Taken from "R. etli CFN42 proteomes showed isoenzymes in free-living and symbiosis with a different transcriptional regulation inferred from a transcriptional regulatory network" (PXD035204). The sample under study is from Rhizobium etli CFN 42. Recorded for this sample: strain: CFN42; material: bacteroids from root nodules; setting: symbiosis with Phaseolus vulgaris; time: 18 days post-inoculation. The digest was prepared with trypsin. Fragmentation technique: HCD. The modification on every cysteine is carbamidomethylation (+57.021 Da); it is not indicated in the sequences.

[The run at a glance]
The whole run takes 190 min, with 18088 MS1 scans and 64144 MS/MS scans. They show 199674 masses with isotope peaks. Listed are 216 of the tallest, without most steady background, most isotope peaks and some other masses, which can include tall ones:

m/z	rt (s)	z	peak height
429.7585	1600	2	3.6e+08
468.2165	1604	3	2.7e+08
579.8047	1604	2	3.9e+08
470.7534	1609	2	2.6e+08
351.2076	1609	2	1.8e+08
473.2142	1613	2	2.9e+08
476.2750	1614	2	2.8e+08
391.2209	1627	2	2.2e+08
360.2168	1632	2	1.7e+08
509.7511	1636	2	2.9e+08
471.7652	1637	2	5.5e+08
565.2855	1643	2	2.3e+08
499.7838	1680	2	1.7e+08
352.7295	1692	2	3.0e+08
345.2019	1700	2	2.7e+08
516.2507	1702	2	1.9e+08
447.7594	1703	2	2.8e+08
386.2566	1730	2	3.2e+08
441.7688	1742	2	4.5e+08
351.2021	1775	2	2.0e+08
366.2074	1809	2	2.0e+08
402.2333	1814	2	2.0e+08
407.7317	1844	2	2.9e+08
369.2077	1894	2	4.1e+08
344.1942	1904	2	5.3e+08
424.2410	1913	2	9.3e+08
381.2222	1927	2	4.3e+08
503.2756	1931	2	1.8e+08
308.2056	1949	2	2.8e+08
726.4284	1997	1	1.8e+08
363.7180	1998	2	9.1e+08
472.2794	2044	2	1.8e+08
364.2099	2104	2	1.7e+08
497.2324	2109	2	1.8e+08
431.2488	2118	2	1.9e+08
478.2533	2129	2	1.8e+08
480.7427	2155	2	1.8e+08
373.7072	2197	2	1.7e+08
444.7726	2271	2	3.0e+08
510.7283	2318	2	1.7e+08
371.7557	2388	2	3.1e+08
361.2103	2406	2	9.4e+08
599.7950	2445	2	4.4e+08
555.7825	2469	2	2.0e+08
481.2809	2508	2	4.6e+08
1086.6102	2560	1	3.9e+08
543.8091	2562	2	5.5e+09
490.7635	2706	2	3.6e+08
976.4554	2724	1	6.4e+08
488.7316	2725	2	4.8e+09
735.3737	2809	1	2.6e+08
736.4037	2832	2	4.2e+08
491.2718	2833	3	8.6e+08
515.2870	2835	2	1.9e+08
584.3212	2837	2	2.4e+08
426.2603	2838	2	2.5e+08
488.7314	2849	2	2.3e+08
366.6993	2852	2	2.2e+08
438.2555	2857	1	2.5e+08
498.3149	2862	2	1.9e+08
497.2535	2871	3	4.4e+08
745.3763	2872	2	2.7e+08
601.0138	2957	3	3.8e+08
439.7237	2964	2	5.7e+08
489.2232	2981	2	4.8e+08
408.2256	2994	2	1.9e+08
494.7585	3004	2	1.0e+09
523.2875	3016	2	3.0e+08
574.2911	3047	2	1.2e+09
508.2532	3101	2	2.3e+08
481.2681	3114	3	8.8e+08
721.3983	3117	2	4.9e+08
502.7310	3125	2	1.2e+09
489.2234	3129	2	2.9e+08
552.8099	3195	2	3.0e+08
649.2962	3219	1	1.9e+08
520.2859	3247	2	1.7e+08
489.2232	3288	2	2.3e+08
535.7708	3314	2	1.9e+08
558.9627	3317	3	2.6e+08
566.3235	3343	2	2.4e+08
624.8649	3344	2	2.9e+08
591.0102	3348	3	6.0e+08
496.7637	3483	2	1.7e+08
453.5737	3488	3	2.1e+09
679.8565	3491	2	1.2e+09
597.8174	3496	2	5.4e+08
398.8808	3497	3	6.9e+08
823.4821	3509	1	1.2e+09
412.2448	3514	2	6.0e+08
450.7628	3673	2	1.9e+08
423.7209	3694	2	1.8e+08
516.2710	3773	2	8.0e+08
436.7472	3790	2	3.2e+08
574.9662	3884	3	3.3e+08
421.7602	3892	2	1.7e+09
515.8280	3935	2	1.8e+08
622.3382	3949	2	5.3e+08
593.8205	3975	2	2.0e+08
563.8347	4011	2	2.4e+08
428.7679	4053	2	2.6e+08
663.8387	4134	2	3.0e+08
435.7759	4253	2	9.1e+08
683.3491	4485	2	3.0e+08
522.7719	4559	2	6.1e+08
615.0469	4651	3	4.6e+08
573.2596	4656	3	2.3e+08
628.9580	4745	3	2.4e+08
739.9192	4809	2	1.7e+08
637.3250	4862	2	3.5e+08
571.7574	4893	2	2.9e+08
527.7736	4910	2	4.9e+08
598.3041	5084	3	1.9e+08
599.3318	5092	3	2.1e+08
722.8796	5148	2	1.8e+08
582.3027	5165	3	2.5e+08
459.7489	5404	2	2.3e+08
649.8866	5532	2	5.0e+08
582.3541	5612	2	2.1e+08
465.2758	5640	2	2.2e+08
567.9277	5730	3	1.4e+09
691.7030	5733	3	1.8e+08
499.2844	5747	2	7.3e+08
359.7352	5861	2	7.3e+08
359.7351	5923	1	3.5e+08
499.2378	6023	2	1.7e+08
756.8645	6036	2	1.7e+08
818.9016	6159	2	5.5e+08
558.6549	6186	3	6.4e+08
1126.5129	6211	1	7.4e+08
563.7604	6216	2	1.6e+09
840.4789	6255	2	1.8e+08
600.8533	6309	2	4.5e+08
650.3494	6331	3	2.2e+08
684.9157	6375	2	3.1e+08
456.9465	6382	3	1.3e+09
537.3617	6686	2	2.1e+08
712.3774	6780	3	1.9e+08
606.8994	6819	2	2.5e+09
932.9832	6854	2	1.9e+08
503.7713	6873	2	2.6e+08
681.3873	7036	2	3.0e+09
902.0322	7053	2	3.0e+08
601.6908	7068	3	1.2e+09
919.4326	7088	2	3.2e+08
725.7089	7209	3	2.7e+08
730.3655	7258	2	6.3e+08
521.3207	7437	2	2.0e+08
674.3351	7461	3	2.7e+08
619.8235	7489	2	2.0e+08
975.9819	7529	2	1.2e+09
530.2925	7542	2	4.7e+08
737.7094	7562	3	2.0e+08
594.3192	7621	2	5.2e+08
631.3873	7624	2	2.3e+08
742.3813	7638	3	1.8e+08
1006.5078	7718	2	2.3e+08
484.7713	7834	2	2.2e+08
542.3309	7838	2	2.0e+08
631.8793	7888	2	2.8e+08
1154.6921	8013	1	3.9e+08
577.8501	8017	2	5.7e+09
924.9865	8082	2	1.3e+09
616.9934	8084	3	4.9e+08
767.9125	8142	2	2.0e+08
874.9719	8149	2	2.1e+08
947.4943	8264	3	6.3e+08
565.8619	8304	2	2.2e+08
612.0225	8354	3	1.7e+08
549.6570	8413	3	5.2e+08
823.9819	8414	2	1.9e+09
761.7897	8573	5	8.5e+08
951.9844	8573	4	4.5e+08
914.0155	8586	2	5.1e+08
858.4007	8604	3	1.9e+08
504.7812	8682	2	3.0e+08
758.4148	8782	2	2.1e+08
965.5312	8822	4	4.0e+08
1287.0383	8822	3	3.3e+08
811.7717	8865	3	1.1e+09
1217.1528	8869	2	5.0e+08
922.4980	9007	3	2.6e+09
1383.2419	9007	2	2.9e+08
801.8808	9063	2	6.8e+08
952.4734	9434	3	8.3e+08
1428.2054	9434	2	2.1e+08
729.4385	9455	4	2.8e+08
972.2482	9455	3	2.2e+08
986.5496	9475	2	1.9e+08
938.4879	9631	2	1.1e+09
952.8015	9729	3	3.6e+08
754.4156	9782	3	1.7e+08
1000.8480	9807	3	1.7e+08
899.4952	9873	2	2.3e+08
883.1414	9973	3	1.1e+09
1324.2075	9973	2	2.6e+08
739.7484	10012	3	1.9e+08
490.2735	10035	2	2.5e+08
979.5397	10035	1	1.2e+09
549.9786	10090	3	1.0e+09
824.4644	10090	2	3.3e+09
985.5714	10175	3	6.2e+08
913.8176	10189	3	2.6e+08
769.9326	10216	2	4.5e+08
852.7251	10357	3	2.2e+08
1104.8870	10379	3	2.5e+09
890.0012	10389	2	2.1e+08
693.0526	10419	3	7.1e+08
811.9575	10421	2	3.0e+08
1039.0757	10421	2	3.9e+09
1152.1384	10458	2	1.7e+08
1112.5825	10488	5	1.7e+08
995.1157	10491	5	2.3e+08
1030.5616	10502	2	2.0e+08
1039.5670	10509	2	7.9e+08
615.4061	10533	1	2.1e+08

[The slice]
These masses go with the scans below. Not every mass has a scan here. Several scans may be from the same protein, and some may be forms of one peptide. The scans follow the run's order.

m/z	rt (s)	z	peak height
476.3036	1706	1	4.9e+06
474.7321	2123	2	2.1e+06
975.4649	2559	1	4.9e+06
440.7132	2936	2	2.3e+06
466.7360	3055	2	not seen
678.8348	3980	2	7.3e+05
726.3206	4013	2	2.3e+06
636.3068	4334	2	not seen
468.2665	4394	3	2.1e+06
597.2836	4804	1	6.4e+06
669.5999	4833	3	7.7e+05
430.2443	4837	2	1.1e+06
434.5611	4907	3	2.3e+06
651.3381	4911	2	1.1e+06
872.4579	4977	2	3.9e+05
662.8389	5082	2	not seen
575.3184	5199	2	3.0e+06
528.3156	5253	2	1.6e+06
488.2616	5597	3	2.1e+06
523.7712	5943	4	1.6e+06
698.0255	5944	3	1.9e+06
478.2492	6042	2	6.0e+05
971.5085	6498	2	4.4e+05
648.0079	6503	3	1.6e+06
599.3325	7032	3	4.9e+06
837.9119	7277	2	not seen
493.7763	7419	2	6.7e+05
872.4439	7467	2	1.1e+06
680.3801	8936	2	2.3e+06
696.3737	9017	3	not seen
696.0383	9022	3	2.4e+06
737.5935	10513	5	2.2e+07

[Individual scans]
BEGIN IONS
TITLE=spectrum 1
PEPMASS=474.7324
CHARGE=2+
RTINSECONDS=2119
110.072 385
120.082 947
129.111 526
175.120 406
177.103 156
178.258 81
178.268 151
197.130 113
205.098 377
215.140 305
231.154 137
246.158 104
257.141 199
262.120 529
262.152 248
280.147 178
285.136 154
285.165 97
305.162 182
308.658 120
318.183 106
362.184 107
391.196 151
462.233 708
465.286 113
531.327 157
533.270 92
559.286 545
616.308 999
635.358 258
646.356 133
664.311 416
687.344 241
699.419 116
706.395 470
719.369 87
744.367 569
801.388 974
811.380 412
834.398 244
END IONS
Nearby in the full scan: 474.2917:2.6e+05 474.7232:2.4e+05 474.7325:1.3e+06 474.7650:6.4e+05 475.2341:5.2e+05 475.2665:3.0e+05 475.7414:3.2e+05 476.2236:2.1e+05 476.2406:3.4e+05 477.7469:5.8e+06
Peak assignments:
120.082 imm(F)
175.120 y1+
177.103 a2+
205.098 b2+
262.120 b3+
280.147 y5++
308.658 y6++
462.233 y4+
559.286 y5+
616.308 y6+
687.344 y7+
744.367 y8+
801.388 y9+
Putative IDs:
1. FGGAGPSAER 99%

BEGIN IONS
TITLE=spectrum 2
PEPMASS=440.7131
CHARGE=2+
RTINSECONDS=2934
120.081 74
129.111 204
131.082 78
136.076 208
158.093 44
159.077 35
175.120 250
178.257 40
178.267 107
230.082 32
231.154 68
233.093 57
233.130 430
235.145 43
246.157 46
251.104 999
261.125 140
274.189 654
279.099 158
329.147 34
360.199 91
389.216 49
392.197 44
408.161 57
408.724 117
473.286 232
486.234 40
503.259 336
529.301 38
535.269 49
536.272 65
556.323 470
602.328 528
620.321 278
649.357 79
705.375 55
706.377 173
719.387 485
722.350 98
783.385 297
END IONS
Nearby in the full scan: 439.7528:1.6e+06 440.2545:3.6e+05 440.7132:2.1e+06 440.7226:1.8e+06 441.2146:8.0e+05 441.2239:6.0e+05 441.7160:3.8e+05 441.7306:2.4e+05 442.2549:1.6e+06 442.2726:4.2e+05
Peak assignments:
136.076 imm(Y)
158.093 y1-NH3+
175.120 y1+
251.104 a2+
274.189 y2+
279.099 b2+
329.147 internal VND
389.216 y3+
486.234 y4-NH3+
503.259 y4+
602.328 y5+
Putative IDs:
1. DYVNDVR 99%

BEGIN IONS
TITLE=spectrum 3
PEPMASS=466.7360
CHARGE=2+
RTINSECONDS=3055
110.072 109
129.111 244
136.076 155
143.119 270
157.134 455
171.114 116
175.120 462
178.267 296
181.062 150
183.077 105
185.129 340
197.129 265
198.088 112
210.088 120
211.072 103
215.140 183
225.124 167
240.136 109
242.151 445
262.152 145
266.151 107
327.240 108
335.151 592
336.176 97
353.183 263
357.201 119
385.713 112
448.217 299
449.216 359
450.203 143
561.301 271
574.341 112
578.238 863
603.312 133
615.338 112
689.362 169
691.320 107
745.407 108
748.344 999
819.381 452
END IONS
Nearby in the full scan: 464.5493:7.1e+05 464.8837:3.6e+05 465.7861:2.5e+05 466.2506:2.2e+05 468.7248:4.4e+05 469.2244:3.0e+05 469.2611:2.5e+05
Peak assignments:
143.119 internal GL-CO
157.134 a2+
171.114 internal GL
175.120 y1+
185.129 b2+
242.151 b3+
335.151 y2+
578.238 y5+
691.320 y6+
748.344 y7+
819.381 y8+
Putative IDs:
1. LAGLGADCR 99%

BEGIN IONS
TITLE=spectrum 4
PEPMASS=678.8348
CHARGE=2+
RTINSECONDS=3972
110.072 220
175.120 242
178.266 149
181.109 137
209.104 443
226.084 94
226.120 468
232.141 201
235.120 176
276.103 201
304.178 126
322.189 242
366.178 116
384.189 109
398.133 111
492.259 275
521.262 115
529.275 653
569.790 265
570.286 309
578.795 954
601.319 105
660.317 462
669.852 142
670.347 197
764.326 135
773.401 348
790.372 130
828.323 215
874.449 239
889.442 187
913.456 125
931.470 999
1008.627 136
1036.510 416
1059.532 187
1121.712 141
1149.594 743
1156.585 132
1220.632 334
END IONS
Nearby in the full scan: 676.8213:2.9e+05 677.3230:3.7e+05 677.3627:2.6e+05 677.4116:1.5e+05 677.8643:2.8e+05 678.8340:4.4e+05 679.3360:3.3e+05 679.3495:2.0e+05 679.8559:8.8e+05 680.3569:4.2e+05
Peak assignments:
175.120 y1+
226.120 internal PQ
232.141 y2+
384.189 internal PQGT
521.262 y10-H2O++
529.275 y5+
569.790 y11-H2O++
570.286 y11-NH3++
578.795 y11++
660.317 y6+
773.401 y7+
874.449 y8+
913.456 y9-H2O+
931.470 y9+
1059.532 y10+
1156.585 y11+
Putative IDs:
1. EAPQGTIMPAEGR 99%

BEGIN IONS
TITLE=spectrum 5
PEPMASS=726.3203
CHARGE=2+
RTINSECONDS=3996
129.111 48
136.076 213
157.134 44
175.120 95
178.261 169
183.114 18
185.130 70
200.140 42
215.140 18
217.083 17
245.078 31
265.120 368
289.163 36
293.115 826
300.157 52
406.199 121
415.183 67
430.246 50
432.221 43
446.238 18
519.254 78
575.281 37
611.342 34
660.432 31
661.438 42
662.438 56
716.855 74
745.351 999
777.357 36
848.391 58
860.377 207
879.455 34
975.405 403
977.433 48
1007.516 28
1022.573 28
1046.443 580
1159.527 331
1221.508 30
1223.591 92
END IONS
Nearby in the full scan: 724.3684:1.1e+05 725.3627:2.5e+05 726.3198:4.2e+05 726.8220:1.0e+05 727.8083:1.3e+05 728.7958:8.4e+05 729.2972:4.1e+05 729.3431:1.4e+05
Peak assignments:
136.076 imm(Y)
157.134 internal IA-CO
175.120 y1+
185.130 internal IA
217.083 internal ES
265.120 a2+
293.115 b2+
300.157 internal IAD
406.199 b3+
415.183 internal IADD
432.221 y4+
519.254 y5+
745.351 y7+
860.377 y8+
975.405 y9+
1046.443 y10+
1159.527 y11+
Putative IDs:
1. YEIADDPESGAER 99%

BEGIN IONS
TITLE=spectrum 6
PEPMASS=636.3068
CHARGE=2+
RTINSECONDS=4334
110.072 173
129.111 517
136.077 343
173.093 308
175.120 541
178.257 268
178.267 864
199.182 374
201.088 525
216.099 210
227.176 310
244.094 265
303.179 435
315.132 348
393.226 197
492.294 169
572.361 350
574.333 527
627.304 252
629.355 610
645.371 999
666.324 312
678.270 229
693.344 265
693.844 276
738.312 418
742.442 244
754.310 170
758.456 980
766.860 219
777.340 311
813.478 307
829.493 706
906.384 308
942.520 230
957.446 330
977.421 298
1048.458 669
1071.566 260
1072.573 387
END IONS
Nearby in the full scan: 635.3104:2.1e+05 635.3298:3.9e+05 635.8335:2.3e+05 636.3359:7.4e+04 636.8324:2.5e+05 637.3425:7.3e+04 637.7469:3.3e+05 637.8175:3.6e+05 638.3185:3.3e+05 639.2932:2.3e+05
Peak assignments:
136.077 imm(Y)
175.120 y1+
216.099 b2+
303.179 y2+
627.304 p-H2O++
666.324 y5+
957.446 y7+
Putative IDs:
1. QSVYQFTDQR 99%
Likely co-fragmented peptide: AEEEAIHVFAR (2+), giving b2+ 201.088, y3+ 393.226, y4+ 492.294, y5+ 629.355, y6+ 742.442, y7+ 813.478, y8+ 942.520, y9+ 1071.566

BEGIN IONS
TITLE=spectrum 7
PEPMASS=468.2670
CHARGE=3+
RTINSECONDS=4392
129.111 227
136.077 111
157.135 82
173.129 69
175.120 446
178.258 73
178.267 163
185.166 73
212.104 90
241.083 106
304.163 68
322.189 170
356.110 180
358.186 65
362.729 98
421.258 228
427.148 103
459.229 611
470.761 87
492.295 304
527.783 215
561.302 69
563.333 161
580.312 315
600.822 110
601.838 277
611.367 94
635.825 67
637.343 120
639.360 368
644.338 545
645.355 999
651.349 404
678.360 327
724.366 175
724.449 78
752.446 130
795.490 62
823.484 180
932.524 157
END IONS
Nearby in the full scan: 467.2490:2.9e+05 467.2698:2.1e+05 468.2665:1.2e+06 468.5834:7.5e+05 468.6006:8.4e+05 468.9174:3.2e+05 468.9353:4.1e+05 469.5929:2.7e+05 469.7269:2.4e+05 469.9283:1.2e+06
Peak assignments:
136.077 imm(Y)
173.129 a2+
175.120 y1+
304.163 y2+
358.186 internal SNR
580.312 y4+
601.838 y10++
611.367 a6+
639.360 b6+
645.355 y11++
651.349 y5+
724.449 a7+
752.446 b7+
795.490 a8+
823.484 b8+
932.524 y8+
Putative IDs:
1. LSNRPAIALYER 50%
2. ISNRPAIALYER 50%
Leucine and isoleucine cannot be told apart here.

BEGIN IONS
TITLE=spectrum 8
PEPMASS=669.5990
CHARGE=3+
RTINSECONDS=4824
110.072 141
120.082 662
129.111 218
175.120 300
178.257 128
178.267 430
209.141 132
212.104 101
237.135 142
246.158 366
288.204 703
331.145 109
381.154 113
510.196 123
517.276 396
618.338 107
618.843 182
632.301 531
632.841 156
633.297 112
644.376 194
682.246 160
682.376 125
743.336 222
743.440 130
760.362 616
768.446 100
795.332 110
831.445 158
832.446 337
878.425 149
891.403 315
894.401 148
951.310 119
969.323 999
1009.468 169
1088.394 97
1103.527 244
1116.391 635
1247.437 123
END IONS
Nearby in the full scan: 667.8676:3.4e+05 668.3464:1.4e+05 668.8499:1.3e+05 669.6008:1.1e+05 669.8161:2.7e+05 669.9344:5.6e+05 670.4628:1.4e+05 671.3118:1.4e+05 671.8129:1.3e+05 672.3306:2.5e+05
Peak assignments:
110.072 imm(H)
120.082 imm(F)
175.120 y1+
288.204 y2+
381.154 b4+
510.196 b5+
517.276 y5+
632.301 y6+
682.246 b7+
743.336 y7-NH3+
760.362 y7+
891.403 y8+
951.310 b10-H2O+
969.323 b10+
1088.394 a11+
1116.391 b11+
1247.437 b12+
Putative IDs:
1. HGADEGDDGDFMQDGGDIR 99%

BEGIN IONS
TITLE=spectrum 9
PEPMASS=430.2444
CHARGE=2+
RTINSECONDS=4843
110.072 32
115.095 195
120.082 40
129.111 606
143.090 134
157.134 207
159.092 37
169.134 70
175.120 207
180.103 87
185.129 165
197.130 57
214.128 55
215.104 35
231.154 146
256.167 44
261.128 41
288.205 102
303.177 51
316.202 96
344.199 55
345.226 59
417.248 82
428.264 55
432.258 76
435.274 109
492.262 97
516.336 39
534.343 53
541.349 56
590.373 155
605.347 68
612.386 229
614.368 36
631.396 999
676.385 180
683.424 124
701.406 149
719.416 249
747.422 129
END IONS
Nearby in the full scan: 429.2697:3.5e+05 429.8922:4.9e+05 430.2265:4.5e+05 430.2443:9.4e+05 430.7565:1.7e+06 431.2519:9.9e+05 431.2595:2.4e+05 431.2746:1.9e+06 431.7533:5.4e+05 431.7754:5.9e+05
Peak assignments:
159.092 imm(W)
175.120 y1+
701.406 y5+
Putative IDs:
1. SAWLQVR 80%
2. none of these 20%
Likely co-fragmented peptide: LAALM[Oxidation]GIR (2+), giving b2+ 185.129, b3+ 256.167, y2+ 288.205, y3+ 345.226, y4+ 492.262, y5+ 605.347, y6+ 676.385, y7+ 747.422

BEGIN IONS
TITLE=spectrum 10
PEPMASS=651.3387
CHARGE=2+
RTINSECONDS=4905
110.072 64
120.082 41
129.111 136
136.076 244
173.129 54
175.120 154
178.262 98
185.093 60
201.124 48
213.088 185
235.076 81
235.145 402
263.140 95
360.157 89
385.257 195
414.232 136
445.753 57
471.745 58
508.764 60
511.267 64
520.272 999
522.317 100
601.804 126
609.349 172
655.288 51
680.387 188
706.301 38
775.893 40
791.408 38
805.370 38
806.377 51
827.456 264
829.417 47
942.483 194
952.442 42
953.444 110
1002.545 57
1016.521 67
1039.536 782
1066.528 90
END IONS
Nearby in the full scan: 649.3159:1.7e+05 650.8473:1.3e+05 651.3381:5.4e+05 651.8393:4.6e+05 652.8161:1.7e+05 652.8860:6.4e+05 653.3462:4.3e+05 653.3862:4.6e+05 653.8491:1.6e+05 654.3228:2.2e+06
Peak assignments:
110.072 imm(H)
120.082 imm(F)
136.076 imm(Y)
175.120 y1+
185.093 internal PD-CO
213.088 internal PD
235.145 a2+
263.140 b2+
360.157 internal PDF
385.257 y3+
414.232 y7++
471.745 y8++
511.267 y9-H2O++
520.272 y9++
522.317 y4+
601.804 y10++
609.349 y5+
655.288 internal PDFASH
680.387 y6+
827.456 y7+
942.483 y8+
1039.536 y9+
Putative IDs:
1. VYPDFASHPLR 99%

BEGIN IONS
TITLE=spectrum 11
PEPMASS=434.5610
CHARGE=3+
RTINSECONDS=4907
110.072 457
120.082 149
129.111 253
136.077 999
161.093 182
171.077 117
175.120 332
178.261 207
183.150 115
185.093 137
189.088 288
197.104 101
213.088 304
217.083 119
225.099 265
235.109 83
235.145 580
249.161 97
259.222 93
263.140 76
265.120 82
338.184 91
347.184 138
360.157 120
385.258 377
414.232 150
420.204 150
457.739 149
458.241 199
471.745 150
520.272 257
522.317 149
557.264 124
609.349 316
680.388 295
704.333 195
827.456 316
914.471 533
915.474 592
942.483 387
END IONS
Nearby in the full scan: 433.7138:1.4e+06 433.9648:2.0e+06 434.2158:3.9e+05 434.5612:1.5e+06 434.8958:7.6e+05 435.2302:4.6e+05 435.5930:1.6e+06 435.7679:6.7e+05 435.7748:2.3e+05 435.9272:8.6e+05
Same neutral mass as scan 10, in a different charge state and at about the same time. Recurring here: that scan's y4+, y5+, y6+, y7+, y7++, y8+, y8++ and y9++.
Peak assignments:
110.072 imm(H)
120.082 imm(F)
136.077 imm(Y)
175.120 y1+
185.093 internal PD-CO
197.104 internal SH-CO
213.088 internal PD
225.099 internal SH
235.145 a2+
263.140 b2+
347.184 y9+++
360.157 internal PDF
385.258 y3+
414.232 y7++
471.745 y8++
520.272 y9++
522.317 y4+
609.349 y5+
680.388 y6+
827.456 y7+
942.483 y8+
Putative IDs:
1. VYPDFASHPLR 99%

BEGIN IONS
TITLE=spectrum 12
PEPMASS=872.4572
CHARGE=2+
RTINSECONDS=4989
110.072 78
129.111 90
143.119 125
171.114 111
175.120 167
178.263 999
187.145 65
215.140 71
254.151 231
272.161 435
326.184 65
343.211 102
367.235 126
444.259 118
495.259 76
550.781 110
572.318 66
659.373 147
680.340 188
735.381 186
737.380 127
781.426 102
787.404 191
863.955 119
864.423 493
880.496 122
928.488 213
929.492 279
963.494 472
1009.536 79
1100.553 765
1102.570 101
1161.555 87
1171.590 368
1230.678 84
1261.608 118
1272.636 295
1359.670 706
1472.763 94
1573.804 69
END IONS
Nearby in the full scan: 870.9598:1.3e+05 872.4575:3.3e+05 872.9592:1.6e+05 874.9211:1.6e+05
Peak assignments: no ion series assigned
Putative IDs: unassigned

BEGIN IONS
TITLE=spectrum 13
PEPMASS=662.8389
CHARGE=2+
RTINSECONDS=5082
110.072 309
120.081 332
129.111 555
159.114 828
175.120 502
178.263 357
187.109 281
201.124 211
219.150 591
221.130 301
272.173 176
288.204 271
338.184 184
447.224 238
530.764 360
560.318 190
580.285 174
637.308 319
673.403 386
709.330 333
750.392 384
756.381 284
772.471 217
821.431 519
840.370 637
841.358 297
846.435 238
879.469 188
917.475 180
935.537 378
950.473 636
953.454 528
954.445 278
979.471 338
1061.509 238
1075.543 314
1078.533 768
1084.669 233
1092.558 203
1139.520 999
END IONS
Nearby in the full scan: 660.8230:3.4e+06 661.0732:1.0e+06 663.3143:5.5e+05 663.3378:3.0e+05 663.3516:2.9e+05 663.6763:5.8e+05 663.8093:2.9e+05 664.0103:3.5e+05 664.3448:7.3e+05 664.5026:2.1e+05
Peak assignments:
120.081 imm(F)
175.120 y1+
219.150 a2+
338.184 y2+
530.764 y9-H2O++
637.308 y5+
750.392 y6+
821.431 y7+
950.473 y8+
1061.509 y9-NH3+
1078.533 y9+
Putative IDs:
1. FVQEALNNAYR 99%

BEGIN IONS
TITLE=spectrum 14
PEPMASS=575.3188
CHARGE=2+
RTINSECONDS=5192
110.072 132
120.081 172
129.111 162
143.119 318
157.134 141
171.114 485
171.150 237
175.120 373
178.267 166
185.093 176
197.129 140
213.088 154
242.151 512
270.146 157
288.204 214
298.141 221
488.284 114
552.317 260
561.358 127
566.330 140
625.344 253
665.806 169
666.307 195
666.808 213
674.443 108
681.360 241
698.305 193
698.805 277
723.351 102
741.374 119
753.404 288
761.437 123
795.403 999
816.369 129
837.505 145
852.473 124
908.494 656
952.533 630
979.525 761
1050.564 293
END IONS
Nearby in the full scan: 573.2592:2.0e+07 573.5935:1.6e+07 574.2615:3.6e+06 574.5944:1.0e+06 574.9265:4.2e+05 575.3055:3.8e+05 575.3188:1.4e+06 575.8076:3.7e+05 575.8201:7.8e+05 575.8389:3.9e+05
Peak assignments:
143.119 a2+
171.114 b2+
175.120 y1+
242.151 b3+
288.204 y2+
552.317 y4+
681.360 y5+
795.403 y6+
908.494 y7+
979.525 y8+
1050.564 y9+
Putative IDs:
1. VAALNETYLR 99%

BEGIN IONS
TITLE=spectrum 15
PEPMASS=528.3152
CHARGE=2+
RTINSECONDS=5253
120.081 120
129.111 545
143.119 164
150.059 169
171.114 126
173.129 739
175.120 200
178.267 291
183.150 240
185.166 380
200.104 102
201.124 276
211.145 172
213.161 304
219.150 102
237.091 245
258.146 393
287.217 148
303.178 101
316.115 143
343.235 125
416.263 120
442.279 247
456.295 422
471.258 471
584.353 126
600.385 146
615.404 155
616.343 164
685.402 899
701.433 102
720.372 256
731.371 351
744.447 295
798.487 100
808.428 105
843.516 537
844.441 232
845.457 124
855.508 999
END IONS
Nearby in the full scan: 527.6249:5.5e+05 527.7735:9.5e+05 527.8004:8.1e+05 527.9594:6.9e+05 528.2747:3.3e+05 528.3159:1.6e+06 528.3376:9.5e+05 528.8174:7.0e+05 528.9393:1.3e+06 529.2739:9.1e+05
Peak assignments:
173.129 a2+
175.120 y1+
201.124 b2+
258.146 b3+
456.295 y4+
584.353 y5+
685.402 y6+
798.487 y7+
855.508 y8+
Putative IDs:
1. SLGITQPALR 99%

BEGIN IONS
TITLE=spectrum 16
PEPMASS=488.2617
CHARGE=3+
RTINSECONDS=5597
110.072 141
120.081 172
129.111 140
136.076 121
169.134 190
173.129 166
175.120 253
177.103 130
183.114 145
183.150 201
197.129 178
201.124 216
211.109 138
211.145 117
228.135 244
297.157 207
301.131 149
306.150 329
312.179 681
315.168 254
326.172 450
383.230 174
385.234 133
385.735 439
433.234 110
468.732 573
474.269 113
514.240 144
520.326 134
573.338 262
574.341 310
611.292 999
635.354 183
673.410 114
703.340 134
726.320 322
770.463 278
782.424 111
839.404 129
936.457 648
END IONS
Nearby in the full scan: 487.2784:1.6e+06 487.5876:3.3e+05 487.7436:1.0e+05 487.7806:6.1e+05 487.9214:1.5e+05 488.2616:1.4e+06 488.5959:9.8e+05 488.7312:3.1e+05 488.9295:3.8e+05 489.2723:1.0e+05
Peak assignments:
110.072 imm(H)
169.134 internal VP-CO
173.129 internal SI-CO
175.120 y1+
183.114 internal SI-H2O
183.150 internal PL-CO
197.129 internal VP
201.124 internal SI
211.109 b2-NH3+
211.145 internal PL
228.135 b2+
297.157 b3-H2O+
306.150 y5++
312.179 y2+
315.168 b3+
326.172 internal PLD
468.732 y8++
514.240 y4+
611.292 y5+
726.320 y6+
839.404 y7+
936.457 y8+
Putative IDs:
1. LNSIVPLDPSDHR 99%

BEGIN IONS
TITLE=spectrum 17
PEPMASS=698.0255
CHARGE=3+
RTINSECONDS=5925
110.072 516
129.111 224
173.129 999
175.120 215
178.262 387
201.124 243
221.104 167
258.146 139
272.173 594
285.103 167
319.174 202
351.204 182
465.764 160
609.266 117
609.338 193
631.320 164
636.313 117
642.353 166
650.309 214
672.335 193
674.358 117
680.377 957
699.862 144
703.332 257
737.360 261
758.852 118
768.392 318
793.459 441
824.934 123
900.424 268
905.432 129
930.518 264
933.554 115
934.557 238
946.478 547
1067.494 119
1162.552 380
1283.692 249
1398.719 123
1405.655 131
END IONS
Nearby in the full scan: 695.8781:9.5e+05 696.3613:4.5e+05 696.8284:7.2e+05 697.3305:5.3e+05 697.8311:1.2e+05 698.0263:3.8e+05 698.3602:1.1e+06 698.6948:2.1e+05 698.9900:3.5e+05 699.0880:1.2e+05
Peak assignments:
110.072 imm(H)
173.129 a2+
175.120 y1+
201.124 b2+
258.146 b3+
465.764 y8++
609.338 y5+
631.320 y18+++
642.353 y12++
650.309 b13++
680.377 y6+
699.862 y13++
768.392 y14++
793.459 y7+
824.934 y15++
930.518 y8+
946.478 y18++
1162.552 b12+
1283.692 y12+
1398.719 y13+
Putative IDs:
1. SIGADLHDGPAQHIAYASLR 99%

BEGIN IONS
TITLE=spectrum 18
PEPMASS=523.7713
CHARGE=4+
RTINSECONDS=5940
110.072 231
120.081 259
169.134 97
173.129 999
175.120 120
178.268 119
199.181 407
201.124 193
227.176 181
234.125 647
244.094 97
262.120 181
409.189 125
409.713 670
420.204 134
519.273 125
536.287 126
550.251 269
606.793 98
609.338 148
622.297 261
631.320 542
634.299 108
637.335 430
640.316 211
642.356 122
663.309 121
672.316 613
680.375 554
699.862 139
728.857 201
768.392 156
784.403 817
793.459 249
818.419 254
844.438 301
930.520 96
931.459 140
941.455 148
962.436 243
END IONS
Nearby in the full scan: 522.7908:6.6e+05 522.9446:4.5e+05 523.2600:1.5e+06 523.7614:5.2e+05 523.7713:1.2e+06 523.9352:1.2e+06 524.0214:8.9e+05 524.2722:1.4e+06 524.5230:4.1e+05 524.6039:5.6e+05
Same neutral mass as scan 17, in a different charge state and at about the same time. Shared peaks include scan 17's y5+, y6+, y7+, y8+, y12++, y13++, y14++ and y18+++.
Peak assignments:
110.072 imm(H)
173.129 a2+
175.120 y1+
201.124 b2+
244.094 internal GAD
519.273 p-H2O++++
609.338 y5+
631.320 y18+++
642.356 y12++
680.375 y6+
699.862 y13++
768.392 y14++
793.459 y7+
930.520 y8+
Putative IDs:
1. SIGADLHDGPAQHIAYASLR 90%
Likely co-fragmented peptide: NFFTTYPR (2+), giving b2+ 262.120, b3+ 409.189, y4+ 536.287, y5+ 637.335, y6+ 784.403

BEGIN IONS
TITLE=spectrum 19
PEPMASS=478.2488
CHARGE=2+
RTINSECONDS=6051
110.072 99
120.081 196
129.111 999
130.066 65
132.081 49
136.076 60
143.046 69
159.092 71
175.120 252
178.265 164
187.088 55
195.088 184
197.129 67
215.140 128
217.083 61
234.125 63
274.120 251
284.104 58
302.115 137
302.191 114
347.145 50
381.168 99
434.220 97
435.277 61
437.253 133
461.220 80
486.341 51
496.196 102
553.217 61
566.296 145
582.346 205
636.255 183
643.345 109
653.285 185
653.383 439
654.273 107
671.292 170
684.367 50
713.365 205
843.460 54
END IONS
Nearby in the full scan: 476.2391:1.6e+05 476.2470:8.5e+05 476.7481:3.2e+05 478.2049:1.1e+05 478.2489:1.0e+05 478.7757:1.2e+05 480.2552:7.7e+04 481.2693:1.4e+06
Peak assignments:
120.081 imm(F)
136.076 imm(Y)
175.120 y1+
215.140 a2+
437.253 y3+
566.296 y4+
713.365 y5+
Putative IDs:
1. ELFEYVR 85%
2. none of these 15%

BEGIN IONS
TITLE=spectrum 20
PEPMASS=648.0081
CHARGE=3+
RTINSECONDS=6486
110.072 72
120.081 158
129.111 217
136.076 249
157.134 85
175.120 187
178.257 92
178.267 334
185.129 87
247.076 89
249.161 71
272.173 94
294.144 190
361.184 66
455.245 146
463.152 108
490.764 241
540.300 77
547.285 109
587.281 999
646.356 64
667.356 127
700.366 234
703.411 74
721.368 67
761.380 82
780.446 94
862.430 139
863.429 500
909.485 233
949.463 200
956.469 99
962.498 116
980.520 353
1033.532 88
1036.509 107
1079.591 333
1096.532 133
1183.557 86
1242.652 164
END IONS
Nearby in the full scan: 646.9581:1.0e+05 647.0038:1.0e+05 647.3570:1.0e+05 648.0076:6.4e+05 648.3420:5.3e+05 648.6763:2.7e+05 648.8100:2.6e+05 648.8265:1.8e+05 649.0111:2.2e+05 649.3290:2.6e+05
Peak assignments:
136.076 imm(Y)
175.120 y1+
294.144 y5++
361.184 y3+
455.245 b9++
490.764 b10++
540.300 b11++
587.281 y5+
667.356 b7+
700.366 y6+
780.446 b8+
863.429 y7+
909.485 b9+
962.498 y8+
980.520 b10+
1033.532 y9+
1079.591 b11+
1242.652 b12+
Putative IDs:
1. GAGRPVEIEAVYIPEEGR 99%

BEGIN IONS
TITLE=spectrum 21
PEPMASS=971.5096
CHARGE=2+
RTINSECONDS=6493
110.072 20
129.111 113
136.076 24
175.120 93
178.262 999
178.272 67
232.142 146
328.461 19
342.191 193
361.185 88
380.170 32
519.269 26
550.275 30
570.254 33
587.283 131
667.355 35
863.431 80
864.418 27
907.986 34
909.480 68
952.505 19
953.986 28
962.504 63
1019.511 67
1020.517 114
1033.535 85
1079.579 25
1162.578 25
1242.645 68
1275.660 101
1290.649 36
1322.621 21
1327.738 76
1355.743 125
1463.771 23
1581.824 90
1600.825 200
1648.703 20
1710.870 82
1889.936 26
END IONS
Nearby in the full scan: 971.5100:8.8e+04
The same neutral mass as scan 20, at another charge and at about the same time. Shared peaks include scan 20's b11+, b12+, y1+, y3+, y5+, y7+, y8+ and y9+.
Peak assignments:
136.076 imm(Y)
175.120 y1+
232.142 y2+
342.191 b4+
361.185 y3+
570.254 y5-NH3+
587.283 y5+
667.355 b7+
863.431 y7+
909.480 b9+
962.504 y8+
1033.535 y9+
1079.579 b11+
1162.578 y10+
1242.645 b12+
1275.660 y11+
1327.738 a13+
1355.743 b13+
1581.824 b15+
1600.825 y14+
1710.870 b16+
Putative IDs:
1. GAGRPVEIEAVYIPEEGR 99%

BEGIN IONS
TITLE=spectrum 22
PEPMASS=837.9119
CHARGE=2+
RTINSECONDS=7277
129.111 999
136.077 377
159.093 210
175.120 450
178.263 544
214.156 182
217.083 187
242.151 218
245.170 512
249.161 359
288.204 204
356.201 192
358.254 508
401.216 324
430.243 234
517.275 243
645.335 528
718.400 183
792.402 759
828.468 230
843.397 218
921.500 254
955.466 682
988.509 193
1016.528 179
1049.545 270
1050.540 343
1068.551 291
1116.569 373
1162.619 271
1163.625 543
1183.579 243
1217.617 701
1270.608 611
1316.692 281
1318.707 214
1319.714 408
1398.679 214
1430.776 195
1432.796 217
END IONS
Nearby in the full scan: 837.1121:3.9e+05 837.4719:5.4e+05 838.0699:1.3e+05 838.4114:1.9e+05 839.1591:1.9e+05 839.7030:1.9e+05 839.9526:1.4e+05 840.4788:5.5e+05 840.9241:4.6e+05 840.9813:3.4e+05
Peak assignments:
136.077 imm(Y)
175.120 y1+
249.161 a2+
430.243 y4+
517.275 y5+
645.335 y7+
792.402 y8+
955.466 y9+
1050.540 y10-H2O+
1068.551 y10+
1183.579 y11+
1270.608 y12+
1398.679 y13+
Putative IDs:
1. YLQSDLYFGASPSAR 99%

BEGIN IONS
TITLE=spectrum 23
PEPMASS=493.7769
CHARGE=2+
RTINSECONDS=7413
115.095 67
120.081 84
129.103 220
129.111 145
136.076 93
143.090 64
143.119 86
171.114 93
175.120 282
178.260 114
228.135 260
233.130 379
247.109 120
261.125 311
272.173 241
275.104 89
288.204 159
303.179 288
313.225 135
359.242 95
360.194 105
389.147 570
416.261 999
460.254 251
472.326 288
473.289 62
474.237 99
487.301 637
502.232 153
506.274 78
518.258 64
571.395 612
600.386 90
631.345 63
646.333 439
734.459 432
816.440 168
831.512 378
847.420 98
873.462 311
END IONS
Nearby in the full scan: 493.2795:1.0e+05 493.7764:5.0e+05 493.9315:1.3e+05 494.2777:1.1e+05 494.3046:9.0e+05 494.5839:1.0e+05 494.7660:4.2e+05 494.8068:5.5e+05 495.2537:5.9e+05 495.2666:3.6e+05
Peak assignments:
143.119 a2+
171.114 b2+
175.120 y1+
228.135 b3+
460.254 y4+
646.333 y5+
816.440 y7+
873.462 y8+
Putative IDs:
1. LGGLWGLDR 99%
Likely co-fragmented peptide: GVPYVLALR (2+), giving y2+ 288.204, y3+ 359.242, y4+ 472.326, y5+ 571.395, y6+ 734.459, y7+ 831.512

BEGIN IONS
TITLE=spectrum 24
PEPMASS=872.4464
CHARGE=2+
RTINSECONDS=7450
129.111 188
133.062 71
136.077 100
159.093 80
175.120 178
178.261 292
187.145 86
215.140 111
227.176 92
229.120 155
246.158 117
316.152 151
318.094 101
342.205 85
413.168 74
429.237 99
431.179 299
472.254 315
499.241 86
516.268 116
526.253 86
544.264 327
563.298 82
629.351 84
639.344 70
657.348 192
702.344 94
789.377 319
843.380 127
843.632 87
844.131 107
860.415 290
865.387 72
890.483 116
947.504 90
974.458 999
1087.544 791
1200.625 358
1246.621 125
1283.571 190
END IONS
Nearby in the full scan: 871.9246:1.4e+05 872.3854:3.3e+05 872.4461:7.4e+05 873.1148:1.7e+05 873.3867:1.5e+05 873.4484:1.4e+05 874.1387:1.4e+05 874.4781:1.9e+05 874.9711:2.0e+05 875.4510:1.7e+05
Peak assignments:
175.120 y1+
227.176 internal LL
229.120 b2+
246.158 y2+
316.152 b3+
318.094 internal DSD
342.205 internal DLL
413.168 b4-H2O+
429.237 internal SDLL
431.179 b4+
472.254 y4+
516.268 a5+
526.253 b5-H2O+
544.264 b5+
629.351 a6+
639.344 b6-H2O+
657.348 b6+
702.344 y6+
789.377 y7+
843.380 y8-NH3+
860.415 y8+
974.458 y9+
1087.544 y10+
1200.625 y11+
Putative IDs:
1. LDSDLLINASTEPEAR 99%
Likely co-fragmented peptide: LDGLVNNAGIVDYPQR (2+), giving y4+ 563.298, y7+ 890.483, y8+ 947.504, y11+ 1246.621

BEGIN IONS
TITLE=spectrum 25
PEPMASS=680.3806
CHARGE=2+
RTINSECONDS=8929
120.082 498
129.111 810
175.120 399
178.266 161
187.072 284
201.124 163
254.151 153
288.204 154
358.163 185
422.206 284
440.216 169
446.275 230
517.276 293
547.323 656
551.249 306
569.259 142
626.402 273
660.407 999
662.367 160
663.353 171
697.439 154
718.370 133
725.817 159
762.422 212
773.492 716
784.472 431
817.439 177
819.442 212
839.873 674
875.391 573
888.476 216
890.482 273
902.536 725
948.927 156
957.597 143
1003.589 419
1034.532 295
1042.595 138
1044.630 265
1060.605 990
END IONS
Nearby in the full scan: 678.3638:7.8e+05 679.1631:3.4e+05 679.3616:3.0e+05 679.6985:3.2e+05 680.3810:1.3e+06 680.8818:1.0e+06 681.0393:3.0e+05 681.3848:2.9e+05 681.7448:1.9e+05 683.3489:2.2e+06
Peak assignments:
175.120 y1+
187.072 b2+
288.204 y2+
440.216 b5-H2O+
446.275 y4+
547.323 y5+
569.259 b6-H2O+
660.407 y6+
773.492 y7+
902.536 y8+
1003.589 y9+
1042.595 y10-H2O+
1060.605 y10+
Putative IDs:
1. EGLGTEILTSALR 99%

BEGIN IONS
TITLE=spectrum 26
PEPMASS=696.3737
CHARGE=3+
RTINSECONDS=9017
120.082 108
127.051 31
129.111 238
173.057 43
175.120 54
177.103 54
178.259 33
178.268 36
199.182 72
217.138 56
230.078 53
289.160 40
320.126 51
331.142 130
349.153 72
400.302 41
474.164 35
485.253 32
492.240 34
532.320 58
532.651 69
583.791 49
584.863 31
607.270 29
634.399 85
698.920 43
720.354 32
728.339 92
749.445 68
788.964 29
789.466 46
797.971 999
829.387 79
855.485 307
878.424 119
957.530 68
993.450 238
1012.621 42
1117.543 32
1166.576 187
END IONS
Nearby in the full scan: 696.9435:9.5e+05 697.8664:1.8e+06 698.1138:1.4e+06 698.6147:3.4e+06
Peak assignments:
120.082 imm(F)
173.057 b2+
175.120 y1+
230.078 b3+
320.126 internal DGF
474.164 b5-H2O+
584.863 y11++
634.399 y12++
698.920 y13++
728.339 b14-NH3++
749.445 y14++
788.964 y15-H2O++
789.466 y15-H2O++ isotope
797.971 y15++
855.485 y16++
957.530 y18++
1012.621 y10+
Putative IDs:
1. GDGFDPTEVRPTSLGLVGLR as its M+1 isotope 99%

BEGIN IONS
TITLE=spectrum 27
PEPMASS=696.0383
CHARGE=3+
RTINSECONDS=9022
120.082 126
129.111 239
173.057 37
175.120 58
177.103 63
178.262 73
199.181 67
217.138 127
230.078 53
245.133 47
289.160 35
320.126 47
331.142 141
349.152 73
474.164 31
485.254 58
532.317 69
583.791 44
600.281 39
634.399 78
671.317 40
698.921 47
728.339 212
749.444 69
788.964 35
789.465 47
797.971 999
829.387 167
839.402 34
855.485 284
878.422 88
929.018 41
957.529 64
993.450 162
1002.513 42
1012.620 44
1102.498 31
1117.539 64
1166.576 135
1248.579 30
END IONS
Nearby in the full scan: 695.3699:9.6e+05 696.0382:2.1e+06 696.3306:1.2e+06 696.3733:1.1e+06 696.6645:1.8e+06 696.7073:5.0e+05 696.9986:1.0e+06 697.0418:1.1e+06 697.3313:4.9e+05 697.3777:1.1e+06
Peak assignments:
120.082 imm(F)
173.057 b2+
175.120 y1+
230.078 b3+
320.126 internal DGF
474.164 b5-H2O+
634.399 y12++
698.921 y13++
728.339 b14-NH3++
749.444 y14++
788.964 y15-H2O++
789.465 y15-NH3++
797.971 y15++
855.485 y16++
929.018 y17++
957.529 y18++
1012.620 y10+
Putative IDs:
1. GDGFDPTEVRPTSLGLVGLR 90%

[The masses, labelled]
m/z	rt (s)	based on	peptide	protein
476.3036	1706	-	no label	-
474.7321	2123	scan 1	FGGAGPSAER	Hypothetical conserved protein (Q2JZI6)
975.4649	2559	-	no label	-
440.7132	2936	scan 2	DYVNDVR	Permease protein (Q2KA44)
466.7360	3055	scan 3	LAGLGADCR	Hypothetical conserved protein (Q2JZI6)
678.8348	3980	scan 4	EAPQGTIMPAEGR	rlmN
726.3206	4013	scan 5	YEIADDPESGAER	Probable two-component sensor histidine kinase protein (Q2K9F6)
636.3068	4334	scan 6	QSVYQFTDQR	Hypothetical conserved protein (Q2K0C4)
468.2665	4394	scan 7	LSNRPAIALYER (I or L uncertain)	Acetyltransferase protein (Q2K3S0)
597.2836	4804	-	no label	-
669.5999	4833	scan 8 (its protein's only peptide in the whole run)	HGADEGDDGDFMQDGGDIR	Transcriptional regulator protein, PadR family (Q2K5K6) (rests on one peptide)
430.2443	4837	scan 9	SAWLQVR (uncertain)	Acetyltransferase protein (Q2K3S0), if the peptide is right
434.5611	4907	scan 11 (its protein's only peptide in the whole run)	VYPDFASHPLR	RHE_CH00197 (or a close relative) (rests on one peptide)
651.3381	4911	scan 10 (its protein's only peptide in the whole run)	VYPDFASHPLR	RHE_CH00197 (or a close relative) (rests on one peptide)
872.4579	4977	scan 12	no label	-
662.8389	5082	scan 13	FVQEALNNAYR	Probable two-component sensor histidine kinase protein (Q2K9F6)
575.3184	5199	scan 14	VAALNETYLR	Probable two-component sensor histidine kinase protein (Q2K9F6)
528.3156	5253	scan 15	SLGITQPALR	Hypothetical conserved protein (Q2JZI6)
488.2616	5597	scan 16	LNSIVPLDPSDHR	Acetyltransferase protein (Q2K3S0)
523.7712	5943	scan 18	SIGADLHDGPAQHIAYASLR	Probable two-component sensor histidine kinase protein (Q2K9F6)
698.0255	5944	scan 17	SIGADLHDGPAQHIAYASLR	Probable two-component sensor histidine kinase protein (Q2K9F6)
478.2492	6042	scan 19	ELFEYVR	Hypothetical conserved protein (Q2K0C4)
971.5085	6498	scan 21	GAGRPVEIEAVYIPEEGR	rlmN
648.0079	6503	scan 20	GAGRPVEIEAVYIPEEGR	rlmN
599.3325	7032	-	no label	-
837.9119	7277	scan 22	YLQSDLYFGASPSAR	Permease protein (Q2KA44)
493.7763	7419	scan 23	LGGLWGLDR	Hypothetical conserved protein (Q2JZI6)
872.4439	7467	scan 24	LDSDLLINASTEPEAR	Probable two-component sensor histidine kinase protein (Q2K9F6)
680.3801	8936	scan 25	EGLGTEILTSALR	Acetyltransferase protein (Q2K3S0)
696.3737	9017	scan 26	GDGFDPTEVRPTSLGLVGLR as its M+1 isotope	Probable two-component sensor histidine kinase protein (Q2K9F6)
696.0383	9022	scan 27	GDGFDPTEVRPTSLGLVGLR	Probable two-component sensor histidine kinase protein (Q2K9F6)
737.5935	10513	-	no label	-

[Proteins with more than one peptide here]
- Scans 1, 3, 15 and 23: 4 peptides of Hypothetical conserved protein (RHE_PF00107, Q2JZI6). These scans cover residues 158-167, 248-256, 421-429 and 559-568 of its 578 residues.
- Scans 2 and 22: 2 peptides of Permease protein (RHE_CH01489, Q2KA44). These scans cover residues 193-199 and 350-364 of its 374 residues.
- Scans 4, 20 and 21: 2 peptides of Dual-specificity RNA methyltransferase RlmN (rlmN, Q2K3B1). These scans cover residues 113-130 and 182-194 of its 409 residues.
- Scans 5, 13, 14, 17, 18, 24, 26 and 27: 6 peptides of Probable two-component sensor histidine kinase protein (RHE_CH01735, Q2K9F6). These scans cover residues 136-148, 254-299, 375-385 and 411-430 of its 462 residues.
- Scans 6 and 19: 2 peptides of Hypothetical conserved protein (RHE_PE00130, Q2K0C4). These scans cover residues 272-288 of its 538 residues.
- Scans 7, 16 and 25: 3 peptides of Acetyltransferase protein (RHE_CH03767, Q2K3S0). These scans cover residues 58-70, 212-224 and 240-251 of its 268 residues. Scan 9 may belong here too.